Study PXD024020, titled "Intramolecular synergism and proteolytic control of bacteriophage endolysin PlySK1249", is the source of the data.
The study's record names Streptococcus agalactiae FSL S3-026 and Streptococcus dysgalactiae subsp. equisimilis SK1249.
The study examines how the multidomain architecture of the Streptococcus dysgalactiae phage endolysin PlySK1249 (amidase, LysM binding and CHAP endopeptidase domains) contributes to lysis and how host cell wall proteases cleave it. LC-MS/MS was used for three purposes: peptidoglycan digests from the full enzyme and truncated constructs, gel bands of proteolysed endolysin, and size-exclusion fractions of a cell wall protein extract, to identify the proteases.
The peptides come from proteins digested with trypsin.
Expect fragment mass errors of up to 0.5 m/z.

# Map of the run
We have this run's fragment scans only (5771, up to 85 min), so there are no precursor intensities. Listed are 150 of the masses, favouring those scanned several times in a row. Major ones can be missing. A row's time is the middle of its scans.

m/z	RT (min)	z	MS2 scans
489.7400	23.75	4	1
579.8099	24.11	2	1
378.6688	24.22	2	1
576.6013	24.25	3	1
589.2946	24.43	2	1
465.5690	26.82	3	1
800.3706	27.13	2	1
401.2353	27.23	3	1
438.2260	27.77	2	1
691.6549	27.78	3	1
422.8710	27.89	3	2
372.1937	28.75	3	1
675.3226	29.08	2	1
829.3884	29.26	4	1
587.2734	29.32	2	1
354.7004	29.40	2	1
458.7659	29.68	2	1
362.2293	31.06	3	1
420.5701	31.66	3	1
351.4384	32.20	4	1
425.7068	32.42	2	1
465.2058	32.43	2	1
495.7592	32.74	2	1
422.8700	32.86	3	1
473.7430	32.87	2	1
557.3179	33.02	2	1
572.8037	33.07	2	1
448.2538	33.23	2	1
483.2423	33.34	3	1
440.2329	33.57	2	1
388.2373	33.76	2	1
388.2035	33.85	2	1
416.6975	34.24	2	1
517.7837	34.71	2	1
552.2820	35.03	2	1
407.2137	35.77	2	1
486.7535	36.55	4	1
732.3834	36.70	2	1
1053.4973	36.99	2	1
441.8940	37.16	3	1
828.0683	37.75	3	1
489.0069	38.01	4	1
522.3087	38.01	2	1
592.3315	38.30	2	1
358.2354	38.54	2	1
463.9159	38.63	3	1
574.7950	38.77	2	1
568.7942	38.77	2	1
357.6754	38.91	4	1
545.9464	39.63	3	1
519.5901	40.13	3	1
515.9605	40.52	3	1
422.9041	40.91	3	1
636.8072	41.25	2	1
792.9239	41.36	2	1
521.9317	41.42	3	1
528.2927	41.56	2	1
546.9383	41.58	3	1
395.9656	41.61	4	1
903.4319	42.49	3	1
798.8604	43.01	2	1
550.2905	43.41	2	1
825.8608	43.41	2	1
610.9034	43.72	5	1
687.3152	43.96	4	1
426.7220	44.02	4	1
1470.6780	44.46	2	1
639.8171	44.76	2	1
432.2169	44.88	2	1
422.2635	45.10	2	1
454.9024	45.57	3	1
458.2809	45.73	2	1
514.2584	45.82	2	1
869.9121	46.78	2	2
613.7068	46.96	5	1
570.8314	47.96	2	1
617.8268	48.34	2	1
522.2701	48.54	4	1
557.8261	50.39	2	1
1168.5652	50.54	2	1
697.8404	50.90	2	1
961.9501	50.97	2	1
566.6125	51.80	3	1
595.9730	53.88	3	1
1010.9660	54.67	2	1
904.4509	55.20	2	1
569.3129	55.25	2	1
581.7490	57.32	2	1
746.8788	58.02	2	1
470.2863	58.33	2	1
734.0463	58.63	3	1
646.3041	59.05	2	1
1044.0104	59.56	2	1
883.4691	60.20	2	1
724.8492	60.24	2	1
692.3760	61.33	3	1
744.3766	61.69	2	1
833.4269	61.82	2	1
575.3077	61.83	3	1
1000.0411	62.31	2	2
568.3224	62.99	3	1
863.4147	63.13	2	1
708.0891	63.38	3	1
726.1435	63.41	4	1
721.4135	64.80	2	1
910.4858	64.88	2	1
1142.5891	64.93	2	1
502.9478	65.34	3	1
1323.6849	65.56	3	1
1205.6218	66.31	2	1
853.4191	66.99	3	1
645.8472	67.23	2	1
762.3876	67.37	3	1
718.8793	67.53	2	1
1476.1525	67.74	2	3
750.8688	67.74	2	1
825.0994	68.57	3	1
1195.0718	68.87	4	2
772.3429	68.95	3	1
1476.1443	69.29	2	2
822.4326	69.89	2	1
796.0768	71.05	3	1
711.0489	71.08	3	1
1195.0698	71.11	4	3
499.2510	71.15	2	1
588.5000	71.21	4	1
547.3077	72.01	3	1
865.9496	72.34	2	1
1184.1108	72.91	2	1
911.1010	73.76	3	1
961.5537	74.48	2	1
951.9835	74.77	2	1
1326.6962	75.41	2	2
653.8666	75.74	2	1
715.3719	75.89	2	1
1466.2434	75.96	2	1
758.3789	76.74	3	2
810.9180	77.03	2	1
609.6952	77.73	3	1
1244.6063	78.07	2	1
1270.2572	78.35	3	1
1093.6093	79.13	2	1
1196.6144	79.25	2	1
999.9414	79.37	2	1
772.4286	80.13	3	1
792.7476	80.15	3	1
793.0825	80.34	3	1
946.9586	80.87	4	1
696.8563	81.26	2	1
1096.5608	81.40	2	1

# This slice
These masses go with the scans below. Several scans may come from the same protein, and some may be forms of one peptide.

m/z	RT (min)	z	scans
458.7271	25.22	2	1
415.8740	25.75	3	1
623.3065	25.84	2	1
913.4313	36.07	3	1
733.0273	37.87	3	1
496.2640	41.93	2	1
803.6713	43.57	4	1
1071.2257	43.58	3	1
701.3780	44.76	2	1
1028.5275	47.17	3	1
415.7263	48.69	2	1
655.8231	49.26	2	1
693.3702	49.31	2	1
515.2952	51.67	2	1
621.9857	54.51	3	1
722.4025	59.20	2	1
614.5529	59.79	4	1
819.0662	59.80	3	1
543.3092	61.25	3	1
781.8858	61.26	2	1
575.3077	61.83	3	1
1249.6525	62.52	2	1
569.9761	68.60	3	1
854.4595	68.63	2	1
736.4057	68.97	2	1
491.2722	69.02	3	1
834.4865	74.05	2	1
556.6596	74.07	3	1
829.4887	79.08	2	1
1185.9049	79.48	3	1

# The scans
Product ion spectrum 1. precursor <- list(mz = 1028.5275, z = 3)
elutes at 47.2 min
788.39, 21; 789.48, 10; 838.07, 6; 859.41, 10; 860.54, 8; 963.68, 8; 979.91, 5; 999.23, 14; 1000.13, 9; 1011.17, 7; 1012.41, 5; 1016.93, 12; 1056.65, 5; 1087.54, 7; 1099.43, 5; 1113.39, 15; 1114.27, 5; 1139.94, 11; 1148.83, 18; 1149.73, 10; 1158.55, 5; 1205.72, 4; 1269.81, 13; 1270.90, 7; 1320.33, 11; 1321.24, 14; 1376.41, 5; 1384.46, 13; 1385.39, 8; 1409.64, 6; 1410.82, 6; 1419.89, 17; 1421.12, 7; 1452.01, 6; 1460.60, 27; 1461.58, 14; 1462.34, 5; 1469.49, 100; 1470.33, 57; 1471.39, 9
First choice: AAVAVTTTTAVNHATTTDAQADLANQTQAVK (confidence 0.90)
Matched peaks: 1469.49 is b30++ | 1460.60 is b30-H2O++ or b30-NH3++ | 788.39 is y7 | 1148.83 is b24++ | 1419.89 is b29++ | 1113.39 is b23++ | 999.23 is b21++ | 1384.46 is b28++ | 1269.81 is b26++ | 1320.33 is b27++ | 1139.94 is b24-H2O++ or b24-NH3++ | 859.41 is y8 | 789.48 is y7 13C | 963.68 is b20++ | 1087.54 is y10 | 838.07 is y16++ | 1409.64 is b15 | 1410.82 is b15 13C | 1158.55 is y11 | 1056.65 is b22++ | 1205.72 is b25++

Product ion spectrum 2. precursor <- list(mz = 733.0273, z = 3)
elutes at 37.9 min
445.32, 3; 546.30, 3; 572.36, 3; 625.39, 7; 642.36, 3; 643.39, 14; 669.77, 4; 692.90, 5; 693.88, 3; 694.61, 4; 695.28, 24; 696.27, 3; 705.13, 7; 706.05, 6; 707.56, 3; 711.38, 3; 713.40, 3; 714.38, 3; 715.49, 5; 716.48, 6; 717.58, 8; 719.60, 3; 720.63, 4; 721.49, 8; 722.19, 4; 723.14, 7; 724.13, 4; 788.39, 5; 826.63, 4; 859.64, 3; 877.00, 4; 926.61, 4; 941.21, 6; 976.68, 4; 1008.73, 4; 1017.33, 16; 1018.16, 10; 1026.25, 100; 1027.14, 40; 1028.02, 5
Against scan 1, this peptide measures about 886.50 Da lighter. The peaks in common include scan 1's y7. Shifted by that mass, divided by the ion's charge: that scan's b23++ to 669.77 (b13++ here), b26++ to 826.63 (b16++ here), b27++ to 877.00 (b17++ here), b29++ to 976.68 (b19++ here), b30++ to 1026.25 (b20++ here).
First choice: VNHATTTDAQADLANQTQAVK (confidence 0.70)
Matched peaks: 1026.25 is b20++ | 1017.33 is b20-H2O++ | 788.39 is y7 | 877.00 is b17++ | 826.63 is b16++ | 669.77 is b13++ | 976.68 is b19++ | 445.32 is y4 | 546.30 is y5

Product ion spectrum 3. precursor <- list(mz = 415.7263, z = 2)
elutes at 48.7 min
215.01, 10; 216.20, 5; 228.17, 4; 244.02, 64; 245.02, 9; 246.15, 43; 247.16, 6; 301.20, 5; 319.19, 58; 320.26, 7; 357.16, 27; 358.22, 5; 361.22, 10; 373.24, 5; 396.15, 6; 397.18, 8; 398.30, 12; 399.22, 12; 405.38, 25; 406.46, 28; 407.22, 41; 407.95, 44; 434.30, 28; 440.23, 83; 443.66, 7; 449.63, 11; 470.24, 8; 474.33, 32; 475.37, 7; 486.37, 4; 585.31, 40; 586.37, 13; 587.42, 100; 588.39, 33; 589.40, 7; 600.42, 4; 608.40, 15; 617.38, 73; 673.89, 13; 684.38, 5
First choice: unidentified

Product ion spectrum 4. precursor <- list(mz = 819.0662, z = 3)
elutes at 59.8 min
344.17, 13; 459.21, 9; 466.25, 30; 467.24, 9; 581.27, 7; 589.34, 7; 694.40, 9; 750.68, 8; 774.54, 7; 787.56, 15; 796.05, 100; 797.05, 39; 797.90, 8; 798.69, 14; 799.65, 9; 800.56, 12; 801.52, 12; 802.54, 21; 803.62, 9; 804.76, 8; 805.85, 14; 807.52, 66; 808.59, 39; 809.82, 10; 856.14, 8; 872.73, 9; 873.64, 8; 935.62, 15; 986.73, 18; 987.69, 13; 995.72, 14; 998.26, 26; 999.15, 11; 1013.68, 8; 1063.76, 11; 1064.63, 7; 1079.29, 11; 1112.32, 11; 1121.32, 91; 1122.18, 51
First choice: QGLMTTIHAYTGDQMILDGPHR (confidence 0.90)
Matched peaks: 807.52 is y7 | 808.59 is y7 13C | 466.25 is y4 | 986.73 is b18-H2O++ | 787.56 is y14++ | 935.62 is b9-H2O | 995.72 is b18++ | 1063.76 is b20-H2O++ | 1079.29 is y19++ | 694.40 is y6 | 467.24 is y4 13C | 856.14 is y15++ | 1013.68 is y18++ | 581.27 is y5

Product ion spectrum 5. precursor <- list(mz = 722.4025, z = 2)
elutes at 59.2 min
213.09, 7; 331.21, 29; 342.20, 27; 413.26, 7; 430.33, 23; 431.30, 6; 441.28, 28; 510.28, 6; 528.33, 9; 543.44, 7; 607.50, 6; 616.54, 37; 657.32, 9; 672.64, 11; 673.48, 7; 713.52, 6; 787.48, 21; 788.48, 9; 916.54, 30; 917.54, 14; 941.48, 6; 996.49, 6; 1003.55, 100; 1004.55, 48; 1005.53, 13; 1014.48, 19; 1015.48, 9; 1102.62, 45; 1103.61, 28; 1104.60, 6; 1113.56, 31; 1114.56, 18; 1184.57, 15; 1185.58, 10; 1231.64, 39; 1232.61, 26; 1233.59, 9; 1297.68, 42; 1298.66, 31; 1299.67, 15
First choice: VLEVSEDEIVAIK (confidence 0.99)
Matched peaks: 1003.55 is y9 | 1004.55 is y9 13C | 1102.62 is y10 | 1297.68 is b12 | 1231.64 is y11 | 616.54 is y11++ | 1298.66 is b12 13C | 1113.56 is b10 | 916.54 is y8 | 331.21 is y3 | 441.28 is b4 | 1103.61 is y10 13C | 342.20 is b3 | 1232.61 is y11 13C | 430.33 is y4 | 787.48 is y7 | 1014.48 is b9 | 1114.56 is b10 13C | 1184.57 is b11 | 917.54 is y8 13C | 1185.58 is b11 13C | 657.32 is b6 | 1015.48 is b9 13C | 788.48 is y7 13C | 528.33 is b5 | 543.44 is y5 | 213.09 is b2 | 431.30 is y4 13C | 713.52 is p-H2O++ | 996.49 is b9-H2O | 607.50 is y11-H2O++ | 510.28 is b5-H2O

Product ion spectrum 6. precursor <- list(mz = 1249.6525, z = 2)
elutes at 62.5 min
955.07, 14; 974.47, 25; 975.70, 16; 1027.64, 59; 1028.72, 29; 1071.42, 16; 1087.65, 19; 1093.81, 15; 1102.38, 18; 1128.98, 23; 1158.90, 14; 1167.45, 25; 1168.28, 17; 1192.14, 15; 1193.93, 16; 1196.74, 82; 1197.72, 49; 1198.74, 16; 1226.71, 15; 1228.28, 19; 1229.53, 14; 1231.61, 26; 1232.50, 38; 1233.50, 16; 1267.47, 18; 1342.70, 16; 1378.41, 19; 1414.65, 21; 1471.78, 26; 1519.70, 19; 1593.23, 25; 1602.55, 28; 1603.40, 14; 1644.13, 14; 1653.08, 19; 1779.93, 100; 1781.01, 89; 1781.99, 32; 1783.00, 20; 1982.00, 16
First choice: EINFSKPYYISEPTLVVNAEGK (confidence 0.90)
Matched peaks: 1779.93 is y16 | 1781.01 is y16 13C | 1027.64 is y10 | 1028.72 is y10 13C | 1471.78 is b12 | 1342.70 is b11 | 1226.71 is y12-NH3

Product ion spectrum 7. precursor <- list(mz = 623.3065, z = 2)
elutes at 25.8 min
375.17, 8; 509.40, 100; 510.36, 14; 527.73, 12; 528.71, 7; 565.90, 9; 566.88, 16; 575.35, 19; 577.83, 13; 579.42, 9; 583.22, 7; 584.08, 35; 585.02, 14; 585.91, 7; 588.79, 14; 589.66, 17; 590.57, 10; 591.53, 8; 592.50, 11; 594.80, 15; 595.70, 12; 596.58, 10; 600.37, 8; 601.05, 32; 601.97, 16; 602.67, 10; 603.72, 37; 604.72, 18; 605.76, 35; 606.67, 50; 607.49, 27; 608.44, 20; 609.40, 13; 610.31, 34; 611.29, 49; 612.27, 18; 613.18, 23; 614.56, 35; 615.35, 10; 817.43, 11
First choice: IDAENKAEAER (confidence 0.99)
Matched peaks: 509.40 is y9++ | 614.56 is p-H2O++ | 575.35 is y5 | 566.88 is y10++ | 817.43 is y7 | 375.17 is y3

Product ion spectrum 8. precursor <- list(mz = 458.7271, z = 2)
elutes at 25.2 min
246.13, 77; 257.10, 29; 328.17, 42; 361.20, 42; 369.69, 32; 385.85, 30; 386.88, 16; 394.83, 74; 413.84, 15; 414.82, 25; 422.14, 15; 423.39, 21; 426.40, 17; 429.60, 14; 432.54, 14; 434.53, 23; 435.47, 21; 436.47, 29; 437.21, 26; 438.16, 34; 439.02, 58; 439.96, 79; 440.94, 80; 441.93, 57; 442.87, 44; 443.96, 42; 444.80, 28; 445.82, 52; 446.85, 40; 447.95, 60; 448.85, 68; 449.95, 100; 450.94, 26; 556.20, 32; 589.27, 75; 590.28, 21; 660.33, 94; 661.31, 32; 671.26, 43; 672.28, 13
First choice: AGQAEVDAR (confidence 0.90)
Matched peaks: 449.95 is p-H2O++ | 660.33 is y6 | 246.13 is y2 | 589.27 is y5 | 394.83 is y7++ | 671.26 is b7 | 328.17 is b4 | 361.20 is y3 | 556.20 is b6 | 661.31 is y6 13C | 257.10 is b3 | 423.39 is y8++ | 590.28 is y5 13C | 672.28 is b7 13C

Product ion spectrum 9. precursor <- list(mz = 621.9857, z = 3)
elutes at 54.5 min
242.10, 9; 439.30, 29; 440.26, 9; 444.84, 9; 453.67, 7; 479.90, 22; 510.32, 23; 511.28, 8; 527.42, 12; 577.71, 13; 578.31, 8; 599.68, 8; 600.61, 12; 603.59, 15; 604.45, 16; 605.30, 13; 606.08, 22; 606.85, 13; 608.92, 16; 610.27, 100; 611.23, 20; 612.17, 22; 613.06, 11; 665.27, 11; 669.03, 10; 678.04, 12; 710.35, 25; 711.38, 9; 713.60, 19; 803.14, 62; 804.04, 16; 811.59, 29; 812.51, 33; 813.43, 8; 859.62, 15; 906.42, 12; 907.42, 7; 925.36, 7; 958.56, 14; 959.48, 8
First choice: not identified

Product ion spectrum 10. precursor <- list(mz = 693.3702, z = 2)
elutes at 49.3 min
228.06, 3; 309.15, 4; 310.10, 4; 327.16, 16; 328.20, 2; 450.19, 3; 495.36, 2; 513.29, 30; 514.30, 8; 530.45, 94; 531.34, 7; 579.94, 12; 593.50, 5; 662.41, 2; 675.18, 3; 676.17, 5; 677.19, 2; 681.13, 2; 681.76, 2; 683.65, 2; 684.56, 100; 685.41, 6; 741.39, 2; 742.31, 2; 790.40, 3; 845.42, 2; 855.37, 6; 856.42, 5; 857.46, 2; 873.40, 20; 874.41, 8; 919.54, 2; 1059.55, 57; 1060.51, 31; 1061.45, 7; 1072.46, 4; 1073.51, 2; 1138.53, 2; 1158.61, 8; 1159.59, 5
First choice: QVVPGDQLVMTAK (confidence 0.90)
Matched peaks: 684.56 is p-H2O++ | 530.45 is y10++ | 1059.55 is y10 | 1060.51 is y10 13C | 327.16 is b3 | 579.94 is y11++ | 1158.61 is y11 | 1159.59 is y11 13C | 309.15 is b3-H2O | 450.19 is y4 | 228.06 is b2 | 790.40 is y7 | 919.54 is b9-NH3

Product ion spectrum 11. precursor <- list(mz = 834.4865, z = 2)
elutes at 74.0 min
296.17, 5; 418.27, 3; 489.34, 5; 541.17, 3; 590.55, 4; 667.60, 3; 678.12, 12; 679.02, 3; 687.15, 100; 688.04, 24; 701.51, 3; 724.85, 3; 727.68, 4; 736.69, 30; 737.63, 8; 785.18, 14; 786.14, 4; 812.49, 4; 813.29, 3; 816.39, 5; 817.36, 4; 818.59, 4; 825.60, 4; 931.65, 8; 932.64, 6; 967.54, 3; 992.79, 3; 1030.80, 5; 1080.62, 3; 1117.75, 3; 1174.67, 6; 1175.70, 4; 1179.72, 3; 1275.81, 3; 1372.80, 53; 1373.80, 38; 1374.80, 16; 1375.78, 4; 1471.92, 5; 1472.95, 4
First choice: VPVPTGSVTELVATLGK (confidence 0.99)
Matched peaks: 687.15 is y14++ | 1372.80 is y14 | 1373.80 is y14 13C | 736.69 is y15++ | 785.18 is y16++ | 678.12 is y14-H2O++ | 931.65 is y9 | 1174.67 is y12 | 296.17 is b3 | 489.34 is y5 | 1471.92 is y15 | 1030.80 is y10 | 825.60 is p-H2O++ | 1472.95 is y15 13C | 1175.70 is y12 13C | 812.49 is y8-H2O | 1275.81 is y13 | 1179.72 is b12 | 701.51 is y7 | 967.54 is b10 | 1080.62 is b11 | 1117.75 is y11 | 418.27 is y4

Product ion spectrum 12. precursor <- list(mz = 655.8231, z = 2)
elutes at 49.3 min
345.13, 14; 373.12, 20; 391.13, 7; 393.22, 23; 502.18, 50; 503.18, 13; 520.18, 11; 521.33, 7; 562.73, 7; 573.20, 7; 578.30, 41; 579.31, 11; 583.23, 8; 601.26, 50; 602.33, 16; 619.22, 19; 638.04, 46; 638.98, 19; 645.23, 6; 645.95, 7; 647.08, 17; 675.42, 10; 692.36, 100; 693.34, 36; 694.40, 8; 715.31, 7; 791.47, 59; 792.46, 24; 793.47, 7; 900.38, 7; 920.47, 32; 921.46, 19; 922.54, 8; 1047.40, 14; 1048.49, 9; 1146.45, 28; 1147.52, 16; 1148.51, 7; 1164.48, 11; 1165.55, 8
First choice: EGGFEVNGQFVK (confidence 0.99)
Matched peaks: 692.36 is y6 | 791.47 is y7 | 502.18 is b5-H2O | 601.26 is b6-H2O | 578.30 is y5 | 693.34 is y6 13C | 920.47 is y8 | 1146.45 is b11-H2O | 792.46 is y7 13C | 393.22 is y3 | 373.12 is b4-H2O | 921.46 is y8 13C | 619.22 is b6 | 647.08 is p-H2O++ | 602.33 is b6-H2O 13C | 1047.40 is b10-H2O | 503.18 is b5-H2O 13C | 1164.48 is b11 | 579.31 is y5 13C | 520.18 is b5 | 675.42 is y6-NH3 | 1048.49 is b10-H2O 13C | 1165.55 is b11 13C | 900.38 is b9-H2O | 562.73 is y10++ | 521.33 is y4 | 715.31 is b7-H2O | 391.13 is b4

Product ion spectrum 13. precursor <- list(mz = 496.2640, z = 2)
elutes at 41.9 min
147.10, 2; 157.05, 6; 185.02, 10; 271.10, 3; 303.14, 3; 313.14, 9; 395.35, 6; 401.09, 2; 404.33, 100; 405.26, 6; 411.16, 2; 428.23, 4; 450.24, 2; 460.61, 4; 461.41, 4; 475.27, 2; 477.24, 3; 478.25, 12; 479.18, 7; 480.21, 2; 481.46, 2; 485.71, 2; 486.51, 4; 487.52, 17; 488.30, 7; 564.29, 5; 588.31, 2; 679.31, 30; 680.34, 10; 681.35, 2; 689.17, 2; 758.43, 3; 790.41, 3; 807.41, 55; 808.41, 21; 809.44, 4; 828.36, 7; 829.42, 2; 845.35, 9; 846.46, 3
First choice: ALQDNFGVK (confidence 0.99)
Matched peaks: 404.33 is y7++ | 807.41 is y7 | 679.31 is y6 | 808.41 is y7 13C | 487.52 is p-H2O++ | 680.34 is y6 13C | 185.02 is b2 | 313.14 is b3 | 845.35 is b8 | 828.36 is b8-NH3 | 157.05 is a2 | 564.29 is y5 | 428.23 is b4 | 846.46 is b8 13C | 790.41 is y7-NH3 | 303.14 is y3 | 450.24 is y4 | 829.42 is b8-NH3 13C | 411.16 is b4-NH3 | 147.10 is y1

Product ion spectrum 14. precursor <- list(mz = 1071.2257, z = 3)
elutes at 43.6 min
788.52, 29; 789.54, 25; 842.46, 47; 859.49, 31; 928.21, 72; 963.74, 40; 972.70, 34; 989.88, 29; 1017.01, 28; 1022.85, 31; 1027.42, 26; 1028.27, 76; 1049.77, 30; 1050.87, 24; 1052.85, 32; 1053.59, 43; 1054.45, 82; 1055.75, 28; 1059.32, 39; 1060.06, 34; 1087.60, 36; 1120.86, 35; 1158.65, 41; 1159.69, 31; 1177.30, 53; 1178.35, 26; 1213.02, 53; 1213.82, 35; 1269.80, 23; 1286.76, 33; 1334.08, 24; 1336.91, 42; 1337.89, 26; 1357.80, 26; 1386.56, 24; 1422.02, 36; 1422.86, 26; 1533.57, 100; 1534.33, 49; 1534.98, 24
Against scan 1, this peptide measures about 128.09 Da heavier. Shared peaks include that scan's y7, y8, y10 and y11. Moved by the same mass, divided by the ion's charge: scan 1's b20++ to 1027.42 (b21++ here), b22++ to 1120.86 (b23++ here), b23++ to 1177.30 (b24++ here), b24++ to 1213.02 (b25++ here), b25++ to 1269.80 (b26++ here).
First choice: KAAVAVTTTTAVNHATTTDAQADLANQTQAVK (confidence 0.90)
Matched peaks: 1533.57 is b31++ | 928.21 is b19++ | 1177.30 is b24++ | 1213.02 is b25++ | 1336.91 is y26++ | 1158.65 is y11 | 963.74 is b20++ | 1087.60 is y10 | 1422.02 is y28++ | 1120.86 is b23++ | 972.70 is y9 | 1286.76 is y12 | 859.49 is y8 | 1159.69 is y11 13C | 1049.77 is y20++ | 788.52 is y7 | 989.88 is b30+++ | 1027.42 is b21++ | 1357.80 is y13 | 1334.08 is b27++ | 1386.56 is y27++ | 1269.80 is b26++

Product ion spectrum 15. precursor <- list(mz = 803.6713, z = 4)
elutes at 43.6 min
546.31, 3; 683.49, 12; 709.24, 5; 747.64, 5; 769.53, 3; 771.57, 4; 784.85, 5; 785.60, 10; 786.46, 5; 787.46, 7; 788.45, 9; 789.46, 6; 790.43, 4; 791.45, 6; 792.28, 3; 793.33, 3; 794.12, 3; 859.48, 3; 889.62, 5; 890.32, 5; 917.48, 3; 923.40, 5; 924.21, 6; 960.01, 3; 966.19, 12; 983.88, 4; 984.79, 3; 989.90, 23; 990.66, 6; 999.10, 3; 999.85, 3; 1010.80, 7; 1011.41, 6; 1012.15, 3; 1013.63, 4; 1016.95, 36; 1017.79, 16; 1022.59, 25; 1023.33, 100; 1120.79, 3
The same neutral mass as scan 14, in a different charge state and at about the same time. Recurring here: that scan's b23++, b30+++, y7 and y8.
First choice: KAAVAVTTTTAVNHATTTDAQADLANQTQAVK (confidence 0.90)
Matched peaks: 1022.59 is b31+++ or y31-H2O+++ | 989.90 is b30+++ | 683.49 is b14++ | 966.19 is b29+++ | 788.45 is y7 | 789.46 is y7 13C | 859.48 is y8 | 1120.79 is b23++ | 769.53 is b16++ | 546.31 is y5

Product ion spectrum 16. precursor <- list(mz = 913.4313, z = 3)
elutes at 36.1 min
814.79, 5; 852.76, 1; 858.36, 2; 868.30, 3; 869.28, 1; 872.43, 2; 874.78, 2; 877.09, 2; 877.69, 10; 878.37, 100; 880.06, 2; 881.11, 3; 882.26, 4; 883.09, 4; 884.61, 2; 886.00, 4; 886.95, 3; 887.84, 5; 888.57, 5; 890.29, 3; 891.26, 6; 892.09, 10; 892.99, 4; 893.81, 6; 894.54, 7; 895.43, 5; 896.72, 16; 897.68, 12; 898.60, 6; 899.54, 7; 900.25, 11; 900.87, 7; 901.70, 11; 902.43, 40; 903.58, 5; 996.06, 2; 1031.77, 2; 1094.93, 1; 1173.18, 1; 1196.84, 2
First choice: not identified

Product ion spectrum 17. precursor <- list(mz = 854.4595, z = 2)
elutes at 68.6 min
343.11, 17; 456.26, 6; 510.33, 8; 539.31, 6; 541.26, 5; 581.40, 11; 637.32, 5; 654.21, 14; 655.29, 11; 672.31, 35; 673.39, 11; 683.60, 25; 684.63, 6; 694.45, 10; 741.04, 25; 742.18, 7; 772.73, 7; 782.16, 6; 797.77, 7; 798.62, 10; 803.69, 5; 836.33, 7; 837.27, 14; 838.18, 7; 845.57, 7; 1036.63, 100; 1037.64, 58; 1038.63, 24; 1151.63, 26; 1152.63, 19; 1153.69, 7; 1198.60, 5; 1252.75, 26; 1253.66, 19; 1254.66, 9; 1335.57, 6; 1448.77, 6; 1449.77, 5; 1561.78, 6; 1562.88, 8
First choice: INDLTDPNMLAHLLK (confidence 0.99)
Matched peaks: 1036.63 is y9 | 1037.64 is y9 13C | 672.31 is b6 | 1151.63 is y10 | 1252.75 is y11 | 683.60 is y12++ | 741.04 is y13++ | 1253.66 is y11 13C | 1152.63 is y10 13C | 343.11 is b3 | 654.21 is b6-H2O | 581.40 is y5 | 673.39 is b6 13C | 694.45 is y6 | 510.33 is y4 | 845.57 is p-H2O++ | 797.77 is y14++ | 1561.78 is b14 | 1448.77 is b13 | 539.31 is b5-H2O | 456.26 is b4 | 1335.57 is b12 | 1198.60 is b11 | 1449.77 is b13 13C

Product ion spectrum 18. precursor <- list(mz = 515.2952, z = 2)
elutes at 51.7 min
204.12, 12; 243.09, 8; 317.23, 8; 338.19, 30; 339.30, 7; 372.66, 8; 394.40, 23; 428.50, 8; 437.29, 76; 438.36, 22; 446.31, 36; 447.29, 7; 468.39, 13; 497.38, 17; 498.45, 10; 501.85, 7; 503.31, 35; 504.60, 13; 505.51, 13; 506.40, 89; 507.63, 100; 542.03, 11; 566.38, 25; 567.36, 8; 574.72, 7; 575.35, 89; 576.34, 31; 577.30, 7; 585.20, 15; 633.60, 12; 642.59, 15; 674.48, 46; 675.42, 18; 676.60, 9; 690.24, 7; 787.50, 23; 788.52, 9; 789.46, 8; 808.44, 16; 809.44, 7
First choice: EIIVEELGK (confidence 0.99)
Matched peaks: 575.35 is y5 | 506.40 is p-H2O++ | 437.29 is b4-H2O | 674.48 is y6 | 446.31 is y4 | 576.34 is y5 13C | 338.19 is y6++ or b3-H2O | 566.38 is b5-H2O | 787.50 is y7 | 394.40 is y7++ | 438.36 is b4-H2O 13C | 675.42 is y6 13C | 808.44 is b7-H2O | 204.12 is y2 | 788.52 is y7 13C | 243.09 is b2 | 317.23 is y3 | 567.36 is b5-H2O 13C | 447.29 is y4 13C | 809.44 is b7-H2O 13C

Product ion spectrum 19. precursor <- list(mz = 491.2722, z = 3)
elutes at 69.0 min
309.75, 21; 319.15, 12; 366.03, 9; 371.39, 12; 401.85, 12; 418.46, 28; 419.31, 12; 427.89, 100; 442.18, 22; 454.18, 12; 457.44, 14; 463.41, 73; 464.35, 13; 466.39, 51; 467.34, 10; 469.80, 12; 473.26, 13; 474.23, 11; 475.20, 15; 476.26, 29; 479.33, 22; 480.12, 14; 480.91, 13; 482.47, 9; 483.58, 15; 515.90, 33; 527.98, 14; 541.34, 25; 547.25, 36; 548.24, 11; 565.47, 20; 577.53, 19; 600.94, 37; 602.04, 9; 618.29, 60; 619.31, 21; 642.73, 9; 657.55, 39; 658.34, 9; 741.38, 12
First choice: GTIAVVEAIAEVDGK (confidence 0.99)
Matched peaks: 427.89 is b9++ | 463.41 is b10++ | 618.29 is y6 | 466.39 is y9++ | 657.55 is y13++ | 600.94 is y12++ | 547.25 is y5 | 515.90 is y10++ | 541.34 is b6 | 442.18 is b5 | 309.75 is y6++ | 619.31 is y6 13C | 565.47 is y11++ | 577.53 is b12++ | 527.98 is b11++ | 371.39 is b8++ | 401.85 is y8++ | 319.15 is y3 | 741.38 is b8 | 548.24 is y5 13C

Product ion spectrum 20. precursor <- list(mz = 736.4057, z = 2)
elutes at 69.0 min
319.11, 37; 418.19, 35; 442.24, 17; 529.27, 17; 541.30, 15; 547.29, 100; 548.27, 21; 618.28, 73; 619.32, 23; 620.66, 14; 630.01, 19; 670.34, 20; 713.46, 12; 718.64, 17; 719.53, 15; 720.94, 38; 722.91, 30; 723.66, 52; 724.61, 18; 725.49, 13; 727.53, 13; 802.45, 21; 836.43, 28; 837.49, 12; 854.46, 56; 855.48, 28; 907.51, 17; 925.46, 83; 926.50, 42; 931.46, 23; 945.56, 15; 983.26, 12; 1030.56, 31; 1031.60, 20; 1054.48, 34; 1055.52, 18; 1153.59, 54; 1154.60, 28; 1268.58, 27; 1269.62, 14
The same neutral mass as scan 19, in a different charge state and at about the same time. The peaks in common include scan 19's b5, b6, y3, y5 and y6.
First choice: GTIAVVEAIAEVDGK (confidence 0.99)
Matched peaks: 547.29 is y5 | 925.46 is b10 | 618.28 is y6 | 854.46 is b9 | 1153.59 is b12 | 926.50 is b10 13C | 319.11 is y3 | 418.19 is y4 | 1054.48 is b11 | 1030.56 is y10 | 836.43 is b9-H2O | 855.48 is b9 13C | 1154.60 is b12 13C | 1268.58 is b13 | 619.32 is y6 13C | 931.46 is y9 | 802.45 is y8 | 548.27 is y5 13C | 670.34 is b7 | 1031.60 is y10 13C | 1055.52 is b11 13C | 529.27 is y5-H2O | 442.24 is b5 | 907.51 is b10-H2O | 541.30 is b6 | 1269.62 is b13 13C | 727.53 is p-H2O++ | 837.49 is b9-H2O 13C

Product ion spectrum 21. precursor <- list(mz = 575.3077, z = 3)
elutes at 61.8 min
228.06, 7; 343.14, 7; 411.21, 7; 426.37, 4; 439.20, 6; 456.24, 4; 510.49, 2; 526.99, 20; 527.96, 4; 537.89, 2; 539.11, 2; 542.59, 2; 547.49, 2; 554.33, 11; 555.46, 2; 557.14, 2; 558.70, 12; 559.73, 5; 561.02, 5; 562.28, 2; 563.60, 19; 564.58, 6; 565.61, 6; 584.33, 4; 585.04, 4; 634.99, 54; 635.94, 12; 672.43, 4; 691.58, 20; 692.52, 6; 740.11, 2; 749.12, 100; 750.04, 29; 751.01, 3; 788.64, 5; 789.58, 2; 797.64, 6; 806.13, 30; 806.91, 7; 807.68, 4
Against scan 17, this peptide measures about 16.00 Da heavier. Recurring here: that scan's b3, b4, b6 and y4. Moved by the same mass, divided by the ion's charge: that scan's y12++ to 691.58, y13++ to 749.12, y14++ to 806.13.
First choice: INDLTDPNM[Oxidation]LAHLLK (confidence 0.99)
Matched peaks: 749.12 is y13++ | 634.99 is y11++ | 806.13 is y14++ | 526.99 is y9++ | 691.58 is y12++ | 343.14 is b3 | 228.06 is b2 | 439.20 is b4-NH3 | 456.24 is b4 | 672.43 is b6 | 584.33 is y10++ | 557.14 is b5 | 510.49 is y4

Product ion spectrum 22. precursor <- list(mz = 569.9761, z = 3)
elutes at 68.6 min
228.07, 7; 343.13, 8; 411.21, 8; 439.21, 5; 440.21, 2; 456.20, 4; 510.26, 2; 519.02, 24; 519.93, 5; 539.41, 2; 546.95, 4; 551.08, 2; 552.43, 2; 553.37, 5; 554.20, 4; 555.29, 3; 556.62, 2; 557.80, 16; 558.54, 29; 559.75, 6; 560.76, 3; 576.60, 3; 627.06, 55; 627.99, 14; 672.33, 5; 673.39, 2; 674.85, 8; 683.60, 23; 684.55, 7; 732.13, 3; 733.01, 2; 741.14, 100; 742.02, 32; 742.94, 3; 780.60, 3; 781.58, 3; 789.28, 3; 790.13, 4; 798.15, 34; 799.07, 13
The same neutral mass as scan 17, in a different charge state and at about the same time. Shared peaks include that scan's b3, b4, b6, y4, y12++, y13++ and y14++.
First choice: INDLTDPNMLAHLLK (confidence 0.99)
Matched peaks: 741.14 is y13++ | 627.06 is y11++ | 798.15 is y14++ | 519.02 is y9++ | 683.60 is y12++ | 674.85 is y12-NH3++ or y12-H2O++ | 343.13 is b3 | 228.07 is b2 | 439.21 is b4-NH3 | 672.33 is b6 | 456.20 is b4 | 510.26 is y4 | 440.21 is b4-NH3 13C | 673.39 is b6 13C

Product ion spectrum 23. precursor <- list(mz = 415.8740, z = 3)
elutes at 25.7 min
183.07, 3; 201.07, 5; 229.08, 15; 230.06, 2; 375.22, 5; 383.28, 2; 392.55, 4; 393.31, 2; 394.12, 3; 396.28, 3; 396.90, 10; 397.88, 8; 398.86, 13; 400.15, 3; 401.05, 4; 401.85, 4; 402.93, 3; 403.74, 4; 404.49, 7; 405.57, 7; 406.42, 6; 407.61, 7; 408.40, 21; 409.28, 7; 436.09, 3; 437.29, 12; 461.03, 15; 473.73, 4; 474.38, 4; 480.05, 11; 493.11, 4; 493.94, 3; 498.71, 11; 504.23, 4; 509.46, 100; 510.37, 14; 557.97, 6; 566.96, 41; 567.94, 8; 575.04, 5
The same neutral mass as scan 7, in a different charge state and at about the same time. Recurring here: scan 7's y3, y9++ and y10++.
First choice: IDAENKAEAER (confidence 0.99)
Matched peaks: 509.46 is y9++ | 566.96 is y10++ | 229.08 is b2 | 375.22 is y3 | 201.07 is a2 | 473.73 is y8++ | 504.23 is y4

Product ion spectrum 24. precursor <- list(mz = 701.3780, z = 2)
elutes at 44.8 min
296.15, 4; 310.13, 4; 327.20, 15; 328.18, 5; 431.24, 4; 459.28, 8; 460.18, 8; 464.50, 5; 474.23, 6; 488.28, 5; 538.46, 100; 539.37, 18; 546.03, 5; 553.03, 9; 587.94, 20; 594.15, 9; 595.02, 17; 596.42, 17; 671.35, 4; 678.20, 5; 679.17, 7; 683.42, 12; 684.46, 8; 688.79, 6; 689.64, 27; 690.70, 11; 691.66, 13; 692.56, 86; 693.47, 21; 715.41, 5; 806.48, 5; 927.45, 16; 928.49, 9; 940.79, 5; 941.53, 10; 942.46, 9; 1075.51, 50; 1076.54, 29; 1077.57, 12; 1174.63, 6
Against scan 10, the neutral mass is about 16.02 Da heavier. Shared peaks include that scan's b3. Shifted by that mass, divided by the ion's charge: scan 10's y7 to 806.48, y10 to 1075.51, y10++ to 538.46, y11 to 1174.63, y11++ to 587.94.
First choice: QVVPGDQLVM[Oxidation]TAK (confidence 0.90)
Matched peaks: 538.46 is y10++ | 692.56 is p-H2O++ | 1075.51 is y10 | 1076.54 is y10 13C | 587.94 is y11++ | 596.42 is b6 | 327.20 is b3 | 1174.63 is y11 | 678.20 is y6 | 806.48 is y7 | 310.13 is b3-NH3

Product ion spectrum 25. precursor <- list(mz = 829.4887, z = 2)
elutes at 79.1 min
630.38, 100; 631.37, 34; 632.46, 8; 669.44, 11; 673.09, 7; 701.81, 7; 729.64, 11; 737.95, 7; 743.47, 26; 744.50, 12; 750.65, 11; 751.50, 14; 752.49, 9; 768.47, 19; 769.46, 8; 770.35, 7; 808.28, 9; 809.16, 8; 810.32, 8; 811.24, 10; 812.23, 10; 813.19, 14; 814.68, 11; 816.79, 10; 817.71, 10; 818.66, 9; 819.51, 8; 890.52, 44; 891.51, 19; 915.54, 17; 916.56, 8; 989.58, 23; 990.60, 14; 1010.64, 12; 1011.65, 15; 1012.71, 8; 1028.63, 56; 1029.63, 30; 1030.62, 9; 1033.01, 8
First choice: SLLQNLVFLPGDTIK (confidence 0.45); alternatively SLLQNLVFIPGDTIK (confidence 0.45)
Matched peaks (first sequence): 630.38 is y6 | 1028.63 is b9 | 890.52 is y8 | 631.37 is y6 13C | 1029.63 is b9 13C | 743.47 is y7 | 989.58 is y9 | 891.51 is y8 13C | 768.47 is b7 | 915.54 is b8 | 1011.65 is b9-NH3 | 751.50 is b7-NH3 | 990.60 is y9 13C | 1010.64 is b9-H2O | 744.50 is y7 13C | 669.44 is b6 | 729.64 is y13++ | 752.49 is b7-NH3 13C | 1012.71 is b9-NH3 13C | 769.46 is b7 13C | 916.56 is b8 13C | 673.09 is y12++

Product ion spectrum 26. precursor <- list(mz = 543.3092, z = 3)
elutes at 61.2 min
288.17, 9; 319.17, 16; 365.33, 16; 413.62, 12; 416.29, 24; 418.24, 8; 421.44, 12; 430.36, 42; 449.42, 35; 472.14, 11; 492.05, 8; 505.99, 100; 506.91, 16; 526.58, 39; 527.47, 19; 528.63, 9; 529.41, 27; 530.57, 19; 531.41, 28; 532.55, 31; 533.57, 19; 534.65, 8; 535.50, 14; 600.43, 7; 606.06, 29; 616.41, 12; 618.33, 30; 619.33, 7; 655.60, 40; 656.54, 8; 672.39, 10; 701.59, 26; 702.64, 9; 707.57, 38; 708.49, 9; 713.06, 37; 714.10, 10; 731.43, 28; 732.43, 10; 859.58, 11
Against scan 20, this peptide measures about 156.11 Da heavier. Recurring here: scan 20's y3, y4 and y6.
First choice: RGTIAVVEAIAEVDGK (confidence 0.99)
Matched peaks: 505.99 is b10++ | 655.60 is b13++ | 713.06 is b14++ | 449.42 is b9++ | 532.55 is b11-H2O++ | 618.33 is y6 | 606.06 is b12++ | 731.43 is y7 | 319.17 is y3 | 413.62 is b8++ | 732.43 is y7 13C | 418.24 is y4 | 619.33 is y6 13C | 600.43 is y6-H2O

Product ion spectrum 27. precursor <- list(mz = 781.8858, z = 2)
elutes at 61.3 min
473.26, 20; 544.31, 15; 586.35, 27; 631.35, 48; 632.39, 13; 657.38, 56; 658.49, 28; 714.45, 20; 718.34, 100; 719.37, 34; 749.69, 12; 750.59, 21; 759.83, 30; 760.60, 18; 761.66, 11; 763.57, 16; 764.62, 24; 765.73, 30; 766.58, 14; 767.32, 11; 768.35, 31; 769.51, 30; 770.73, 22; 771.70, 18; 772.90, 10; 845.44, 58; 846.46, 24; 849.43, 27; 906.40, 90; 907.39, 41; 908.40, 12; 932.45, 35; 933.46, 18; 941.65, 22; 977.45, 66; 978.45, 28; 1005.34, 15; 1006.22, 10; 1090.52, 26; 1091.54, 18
First choice: LDMIIAGMSPTEER (confidence 0.90)
Matched peaks: 718.34 is y6 | 906.40 is y8 | 977.45 is y9 | 845.44 is b8 | 657.38 is b6 | 631.35 is y5 | 907.39 is y8 13C | 932.45 is b9 | 719.37 is y6 13C | 658.49 is b6 13C | 978.45 is y9 13C | 849.43 is y7 | 586.35 is b5 | 1090.52 is y10 | 846.46 is b8 13C | 473.26 is b4 | 714.45 is b7 | 1091.54 is y10 13C | 933.46 is b9 13C | 632.39 is y5 13C

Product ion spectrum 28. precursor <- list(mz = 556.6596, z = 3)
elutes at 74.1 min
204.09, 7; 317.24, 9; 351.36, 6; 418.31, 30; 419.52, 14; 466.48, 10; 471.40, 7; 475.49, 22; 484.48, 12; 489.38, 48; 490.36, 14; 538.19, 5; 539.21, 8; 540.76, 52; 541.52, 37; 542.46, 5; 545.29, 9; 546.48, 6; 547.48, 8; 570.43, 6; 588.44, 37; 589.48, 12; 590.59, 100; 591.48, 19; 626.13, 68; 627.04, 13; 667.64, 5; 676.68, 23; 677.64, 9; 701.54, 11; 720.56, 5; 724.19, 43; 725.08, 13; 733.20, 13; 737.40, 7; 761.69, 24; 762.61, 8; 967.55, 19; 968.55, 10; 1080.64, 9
The same neutral mass as scan 11, in a different charge state and at about the same time. The peaks in common include scan 11's b10, b11, y4, y5 and y7.
First choice: VPVPTGSVTELVATLGK (confidence 0.90)
Matched peaks: 590.59 is b12++ | 626.13 is b13++ | 540.76 is b11++ | 489.38 is y5 | 724.19 is b15-H2O++ | 588.44 is y6 | 418.31 is y4 | 761.69 is b16++ | 676.68 is b14++ | 475.49 is b10-H2O++ | 967.55 is b10 | 490.36 is y5 13C | 733.20 is b15++ | 589.48 is y6 13C | 484.48 is b10++ | 701.54 is y7 | 968.55 is b10 13C | 466.48 is y9++ | 1080.64 is b11 | 317.24 is y3 | 737.40 is b8 | 471.40 is y5-H2O | 204.09 is y2 | 570.43 is y6-H2O | 351.36 is y7++ | 667.64 is b14-H2O++

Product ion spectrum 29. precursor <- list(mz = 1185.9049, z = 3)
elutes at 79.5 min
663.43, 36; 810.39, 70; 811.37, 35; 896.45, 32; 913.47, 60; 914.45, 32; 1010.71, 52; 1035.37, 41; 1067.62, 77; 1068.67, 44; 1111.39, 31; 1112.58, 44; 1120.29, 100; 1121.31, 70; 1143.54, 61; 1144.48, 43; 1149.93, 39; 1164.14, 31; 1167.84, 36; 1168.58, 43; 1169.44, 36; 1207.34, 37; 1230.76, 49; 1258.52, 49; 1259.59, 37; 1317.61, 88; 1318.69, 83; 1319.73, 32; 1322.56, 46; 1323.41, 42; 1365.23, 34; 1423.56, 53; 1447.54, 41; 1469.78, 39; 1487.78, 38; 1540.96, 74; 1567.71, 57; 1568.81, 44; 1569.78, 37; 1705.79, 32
First choice: AAANDSYGYTEDPIVSSDIVGISYGSLFDATQTK (confidence 0.90)
Matched peaks: 1120.29 is b22++ | 1317.61 is y12 | 1318.69 is y12 13C | 1067.62 is y10 | 810.39 is y7 | 1143.54 is b11 | 913.47 is b9 | 1567.71 is b15 | 1010.71 is y9 | 1230.76 is y11 | 1258.52 is b12 | 1322.56 is y25++ | 1568.81 is b15 13C | 1068.67 is y10 13C | 1144.48 is b11 13C | 1035.37 is b20++ | 1447.54 is b28++ | 1149.93 is y22++ | 1487.78 is y14 | 1259.59 is b12 13C | 1207.34 is y23++ | 663.43 is y6 | 811.37 is y7 13C | 914.45 is b9 13C

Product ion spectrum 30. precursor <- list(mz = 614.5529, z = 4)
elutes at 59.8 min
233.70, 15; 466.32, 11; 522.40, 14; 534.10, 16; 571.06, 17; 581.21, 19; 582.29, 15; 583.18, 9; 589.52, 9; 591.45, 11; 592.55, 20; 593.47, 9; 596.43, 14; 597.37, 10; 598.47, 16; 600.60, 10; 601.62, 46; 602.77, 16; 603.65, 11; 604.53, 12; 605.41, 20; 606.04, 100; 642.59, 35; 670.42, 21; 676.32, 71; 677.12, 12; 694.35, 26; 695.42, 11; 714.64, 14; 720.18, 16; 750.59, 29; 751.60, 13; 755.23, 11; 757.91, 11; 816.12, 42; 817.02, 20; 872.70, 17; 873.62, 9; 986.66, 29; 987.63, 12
Same neutral mass as scan 4, at another charge and at about the same time. The peaks in common include scan 4's y4, y5 and y6.
First choice: QGLMTTIHAYTGDQMILDGPHR (confidence 0.99)
Matched peaks: 676.32 is y18+++ | 816.12 is b15-H2O++ | 642.59 is y17+++ | 986.66 is b18-H2O++ | 750.59 is b14-H2O++ | 694.35 is y6 | 670.42 is y12++ | 581.21 is y5 | 571.06 is y15+++ | 233.70 is y4++ | 591.45 is y10++ | 466.32 is y4

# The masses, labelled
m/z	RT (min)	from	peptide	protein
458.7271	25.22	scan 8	AGQAEVDAR	Gram-positive cocci surface proteins LPxTG domain-containing protein (Q8E589)
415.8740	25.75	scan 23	IDAENKAEAER	Gram-positive cocci surface proteins LPxTG domain-containing protein (Q8E589)
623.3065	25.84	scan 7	IDAENKAEAER	Gram-positive cocci surface proteins LPxTG domain-containing protein (Q8E589)
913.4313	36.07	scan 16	unassigned	-
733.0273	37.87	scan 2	VNHATTTDAQADLANQTQAVK (uncertain)	Gram-positive cocci surface proteins LPxTG domain-containing protein (Q8E589), if the peptide is right
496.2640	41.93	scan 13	ALQDNFGVK	gapA
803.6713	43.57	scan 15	KAAVAVTTTTAVNHATTTDAQADLANQTQAVK	Gram-positive cocci surface proteins LPxTG domain-containing protein (Q8E589)
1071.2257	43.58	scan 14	KAAVAVTTTTAVNHATTTDAQADLANQTQAVK	Gram-positive cocci surface proteins LPxTG domain-containing protein (Q8E589)
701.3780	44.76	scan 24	QVVPGDQLVM[Oxidation]TAK	fabZ
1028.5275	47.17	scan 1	AAVAVTTTTAVNHATTTDAQADLANQTQAVK	Gram-positive cocci surface proteins LPxTG domain-containing protein (Q8E589)
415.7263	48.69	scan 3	unassigned	-
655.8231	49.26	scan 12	EGGFEVNGQFVK	gapA
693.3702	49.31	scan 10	QVVPGDQLVMTAK	fabZ
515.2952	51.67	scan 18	EIIVEELGK	Acyl carrier protein (A0A7Z7K753)
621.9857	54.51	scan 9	unassigned	-
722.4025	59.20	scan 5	VLEVSEDEIVAIK	fabZ
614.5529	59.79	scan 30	QGLMTTIHAYTGDQMILDGPHR	gapA
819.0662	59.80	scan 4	QGLMTTIHAYTGDQMILDGPHR	gapA
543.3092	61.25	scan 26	RGTIAVVEAIAEVDGK	fabZ
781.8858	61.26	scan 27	LDMIIAGMSPTEER	ABC transporter substrate-binding protein/permease (A0A0E1EJJ3)
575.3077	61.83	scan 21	INDLTDPNM[Oxidation]LAHLLK	gapA
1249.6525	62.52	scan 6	EINFSKPYYISEPTLVVNAEGK	ABC transporter substrate-binding protein/permease (A0A0E1EJJ3)
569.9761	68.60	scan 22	INDLTDPNMLAHLLK	gapA
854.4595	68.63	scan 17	INDLTDPNMLAHLLK	gapA
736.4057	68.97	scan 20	GTIAVVEAIAEVDGK	fabZ
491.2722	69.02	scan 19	GTIAVVEAIAEVDGK	fabZ
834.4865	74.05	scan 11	VPVPTGSVTELVATLGK	gapA
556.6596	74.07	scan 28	VPVPTGSVTELVATLGK	gapA
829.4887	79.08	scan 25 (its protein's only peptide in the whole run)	SLLQNLVFLPGDTIK (I or L uncertain)	Biotin transporter (A0AAW6Y0E6) (rests on one peptide)
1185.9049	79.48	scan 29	AAANDSYGYTEDPIVSSDIVGISYGSLFDATQTK	gapA

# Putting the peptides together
- Scans 1, 7, 8, 14, 15 and 23: 4 peptides of Gram-positive cocci surface proteins LPxTG domain-containing protein (gbs1143, Q8E589). These scans cover residues 73-104, 127-137 and 144-152 of its 932 residues. Scan 2 may belong here too.
- Scans 4, 11, 12, 13, 17, 21, 22, 28, 29 and 30: 6 peptides of Glyceraldehyde-3-phosphate dehydrogenase (gapA, A0A0H1UZQ7). These scans cover residues 32-46, 62-73, 163-193, 236-252 and 265-298 of its 336 residues.
- Scans 5, 10, 19, 20, 24 and 26: 4 peptides of 3-hydroxyacyl-[acyl-carrier-protein] dehydratase FabZ (fabZ, Q8E720). These scans cover residues 23-35, 95-107 and 112-127 of its 140 residues.
- Scans 6 and 27: 2 peptides of ABC transporter substrate-binding protein/permease (yecS_2, A0A0E1EJJ3). These scans cover residues 98-111 and 114-135 of its 516 residues.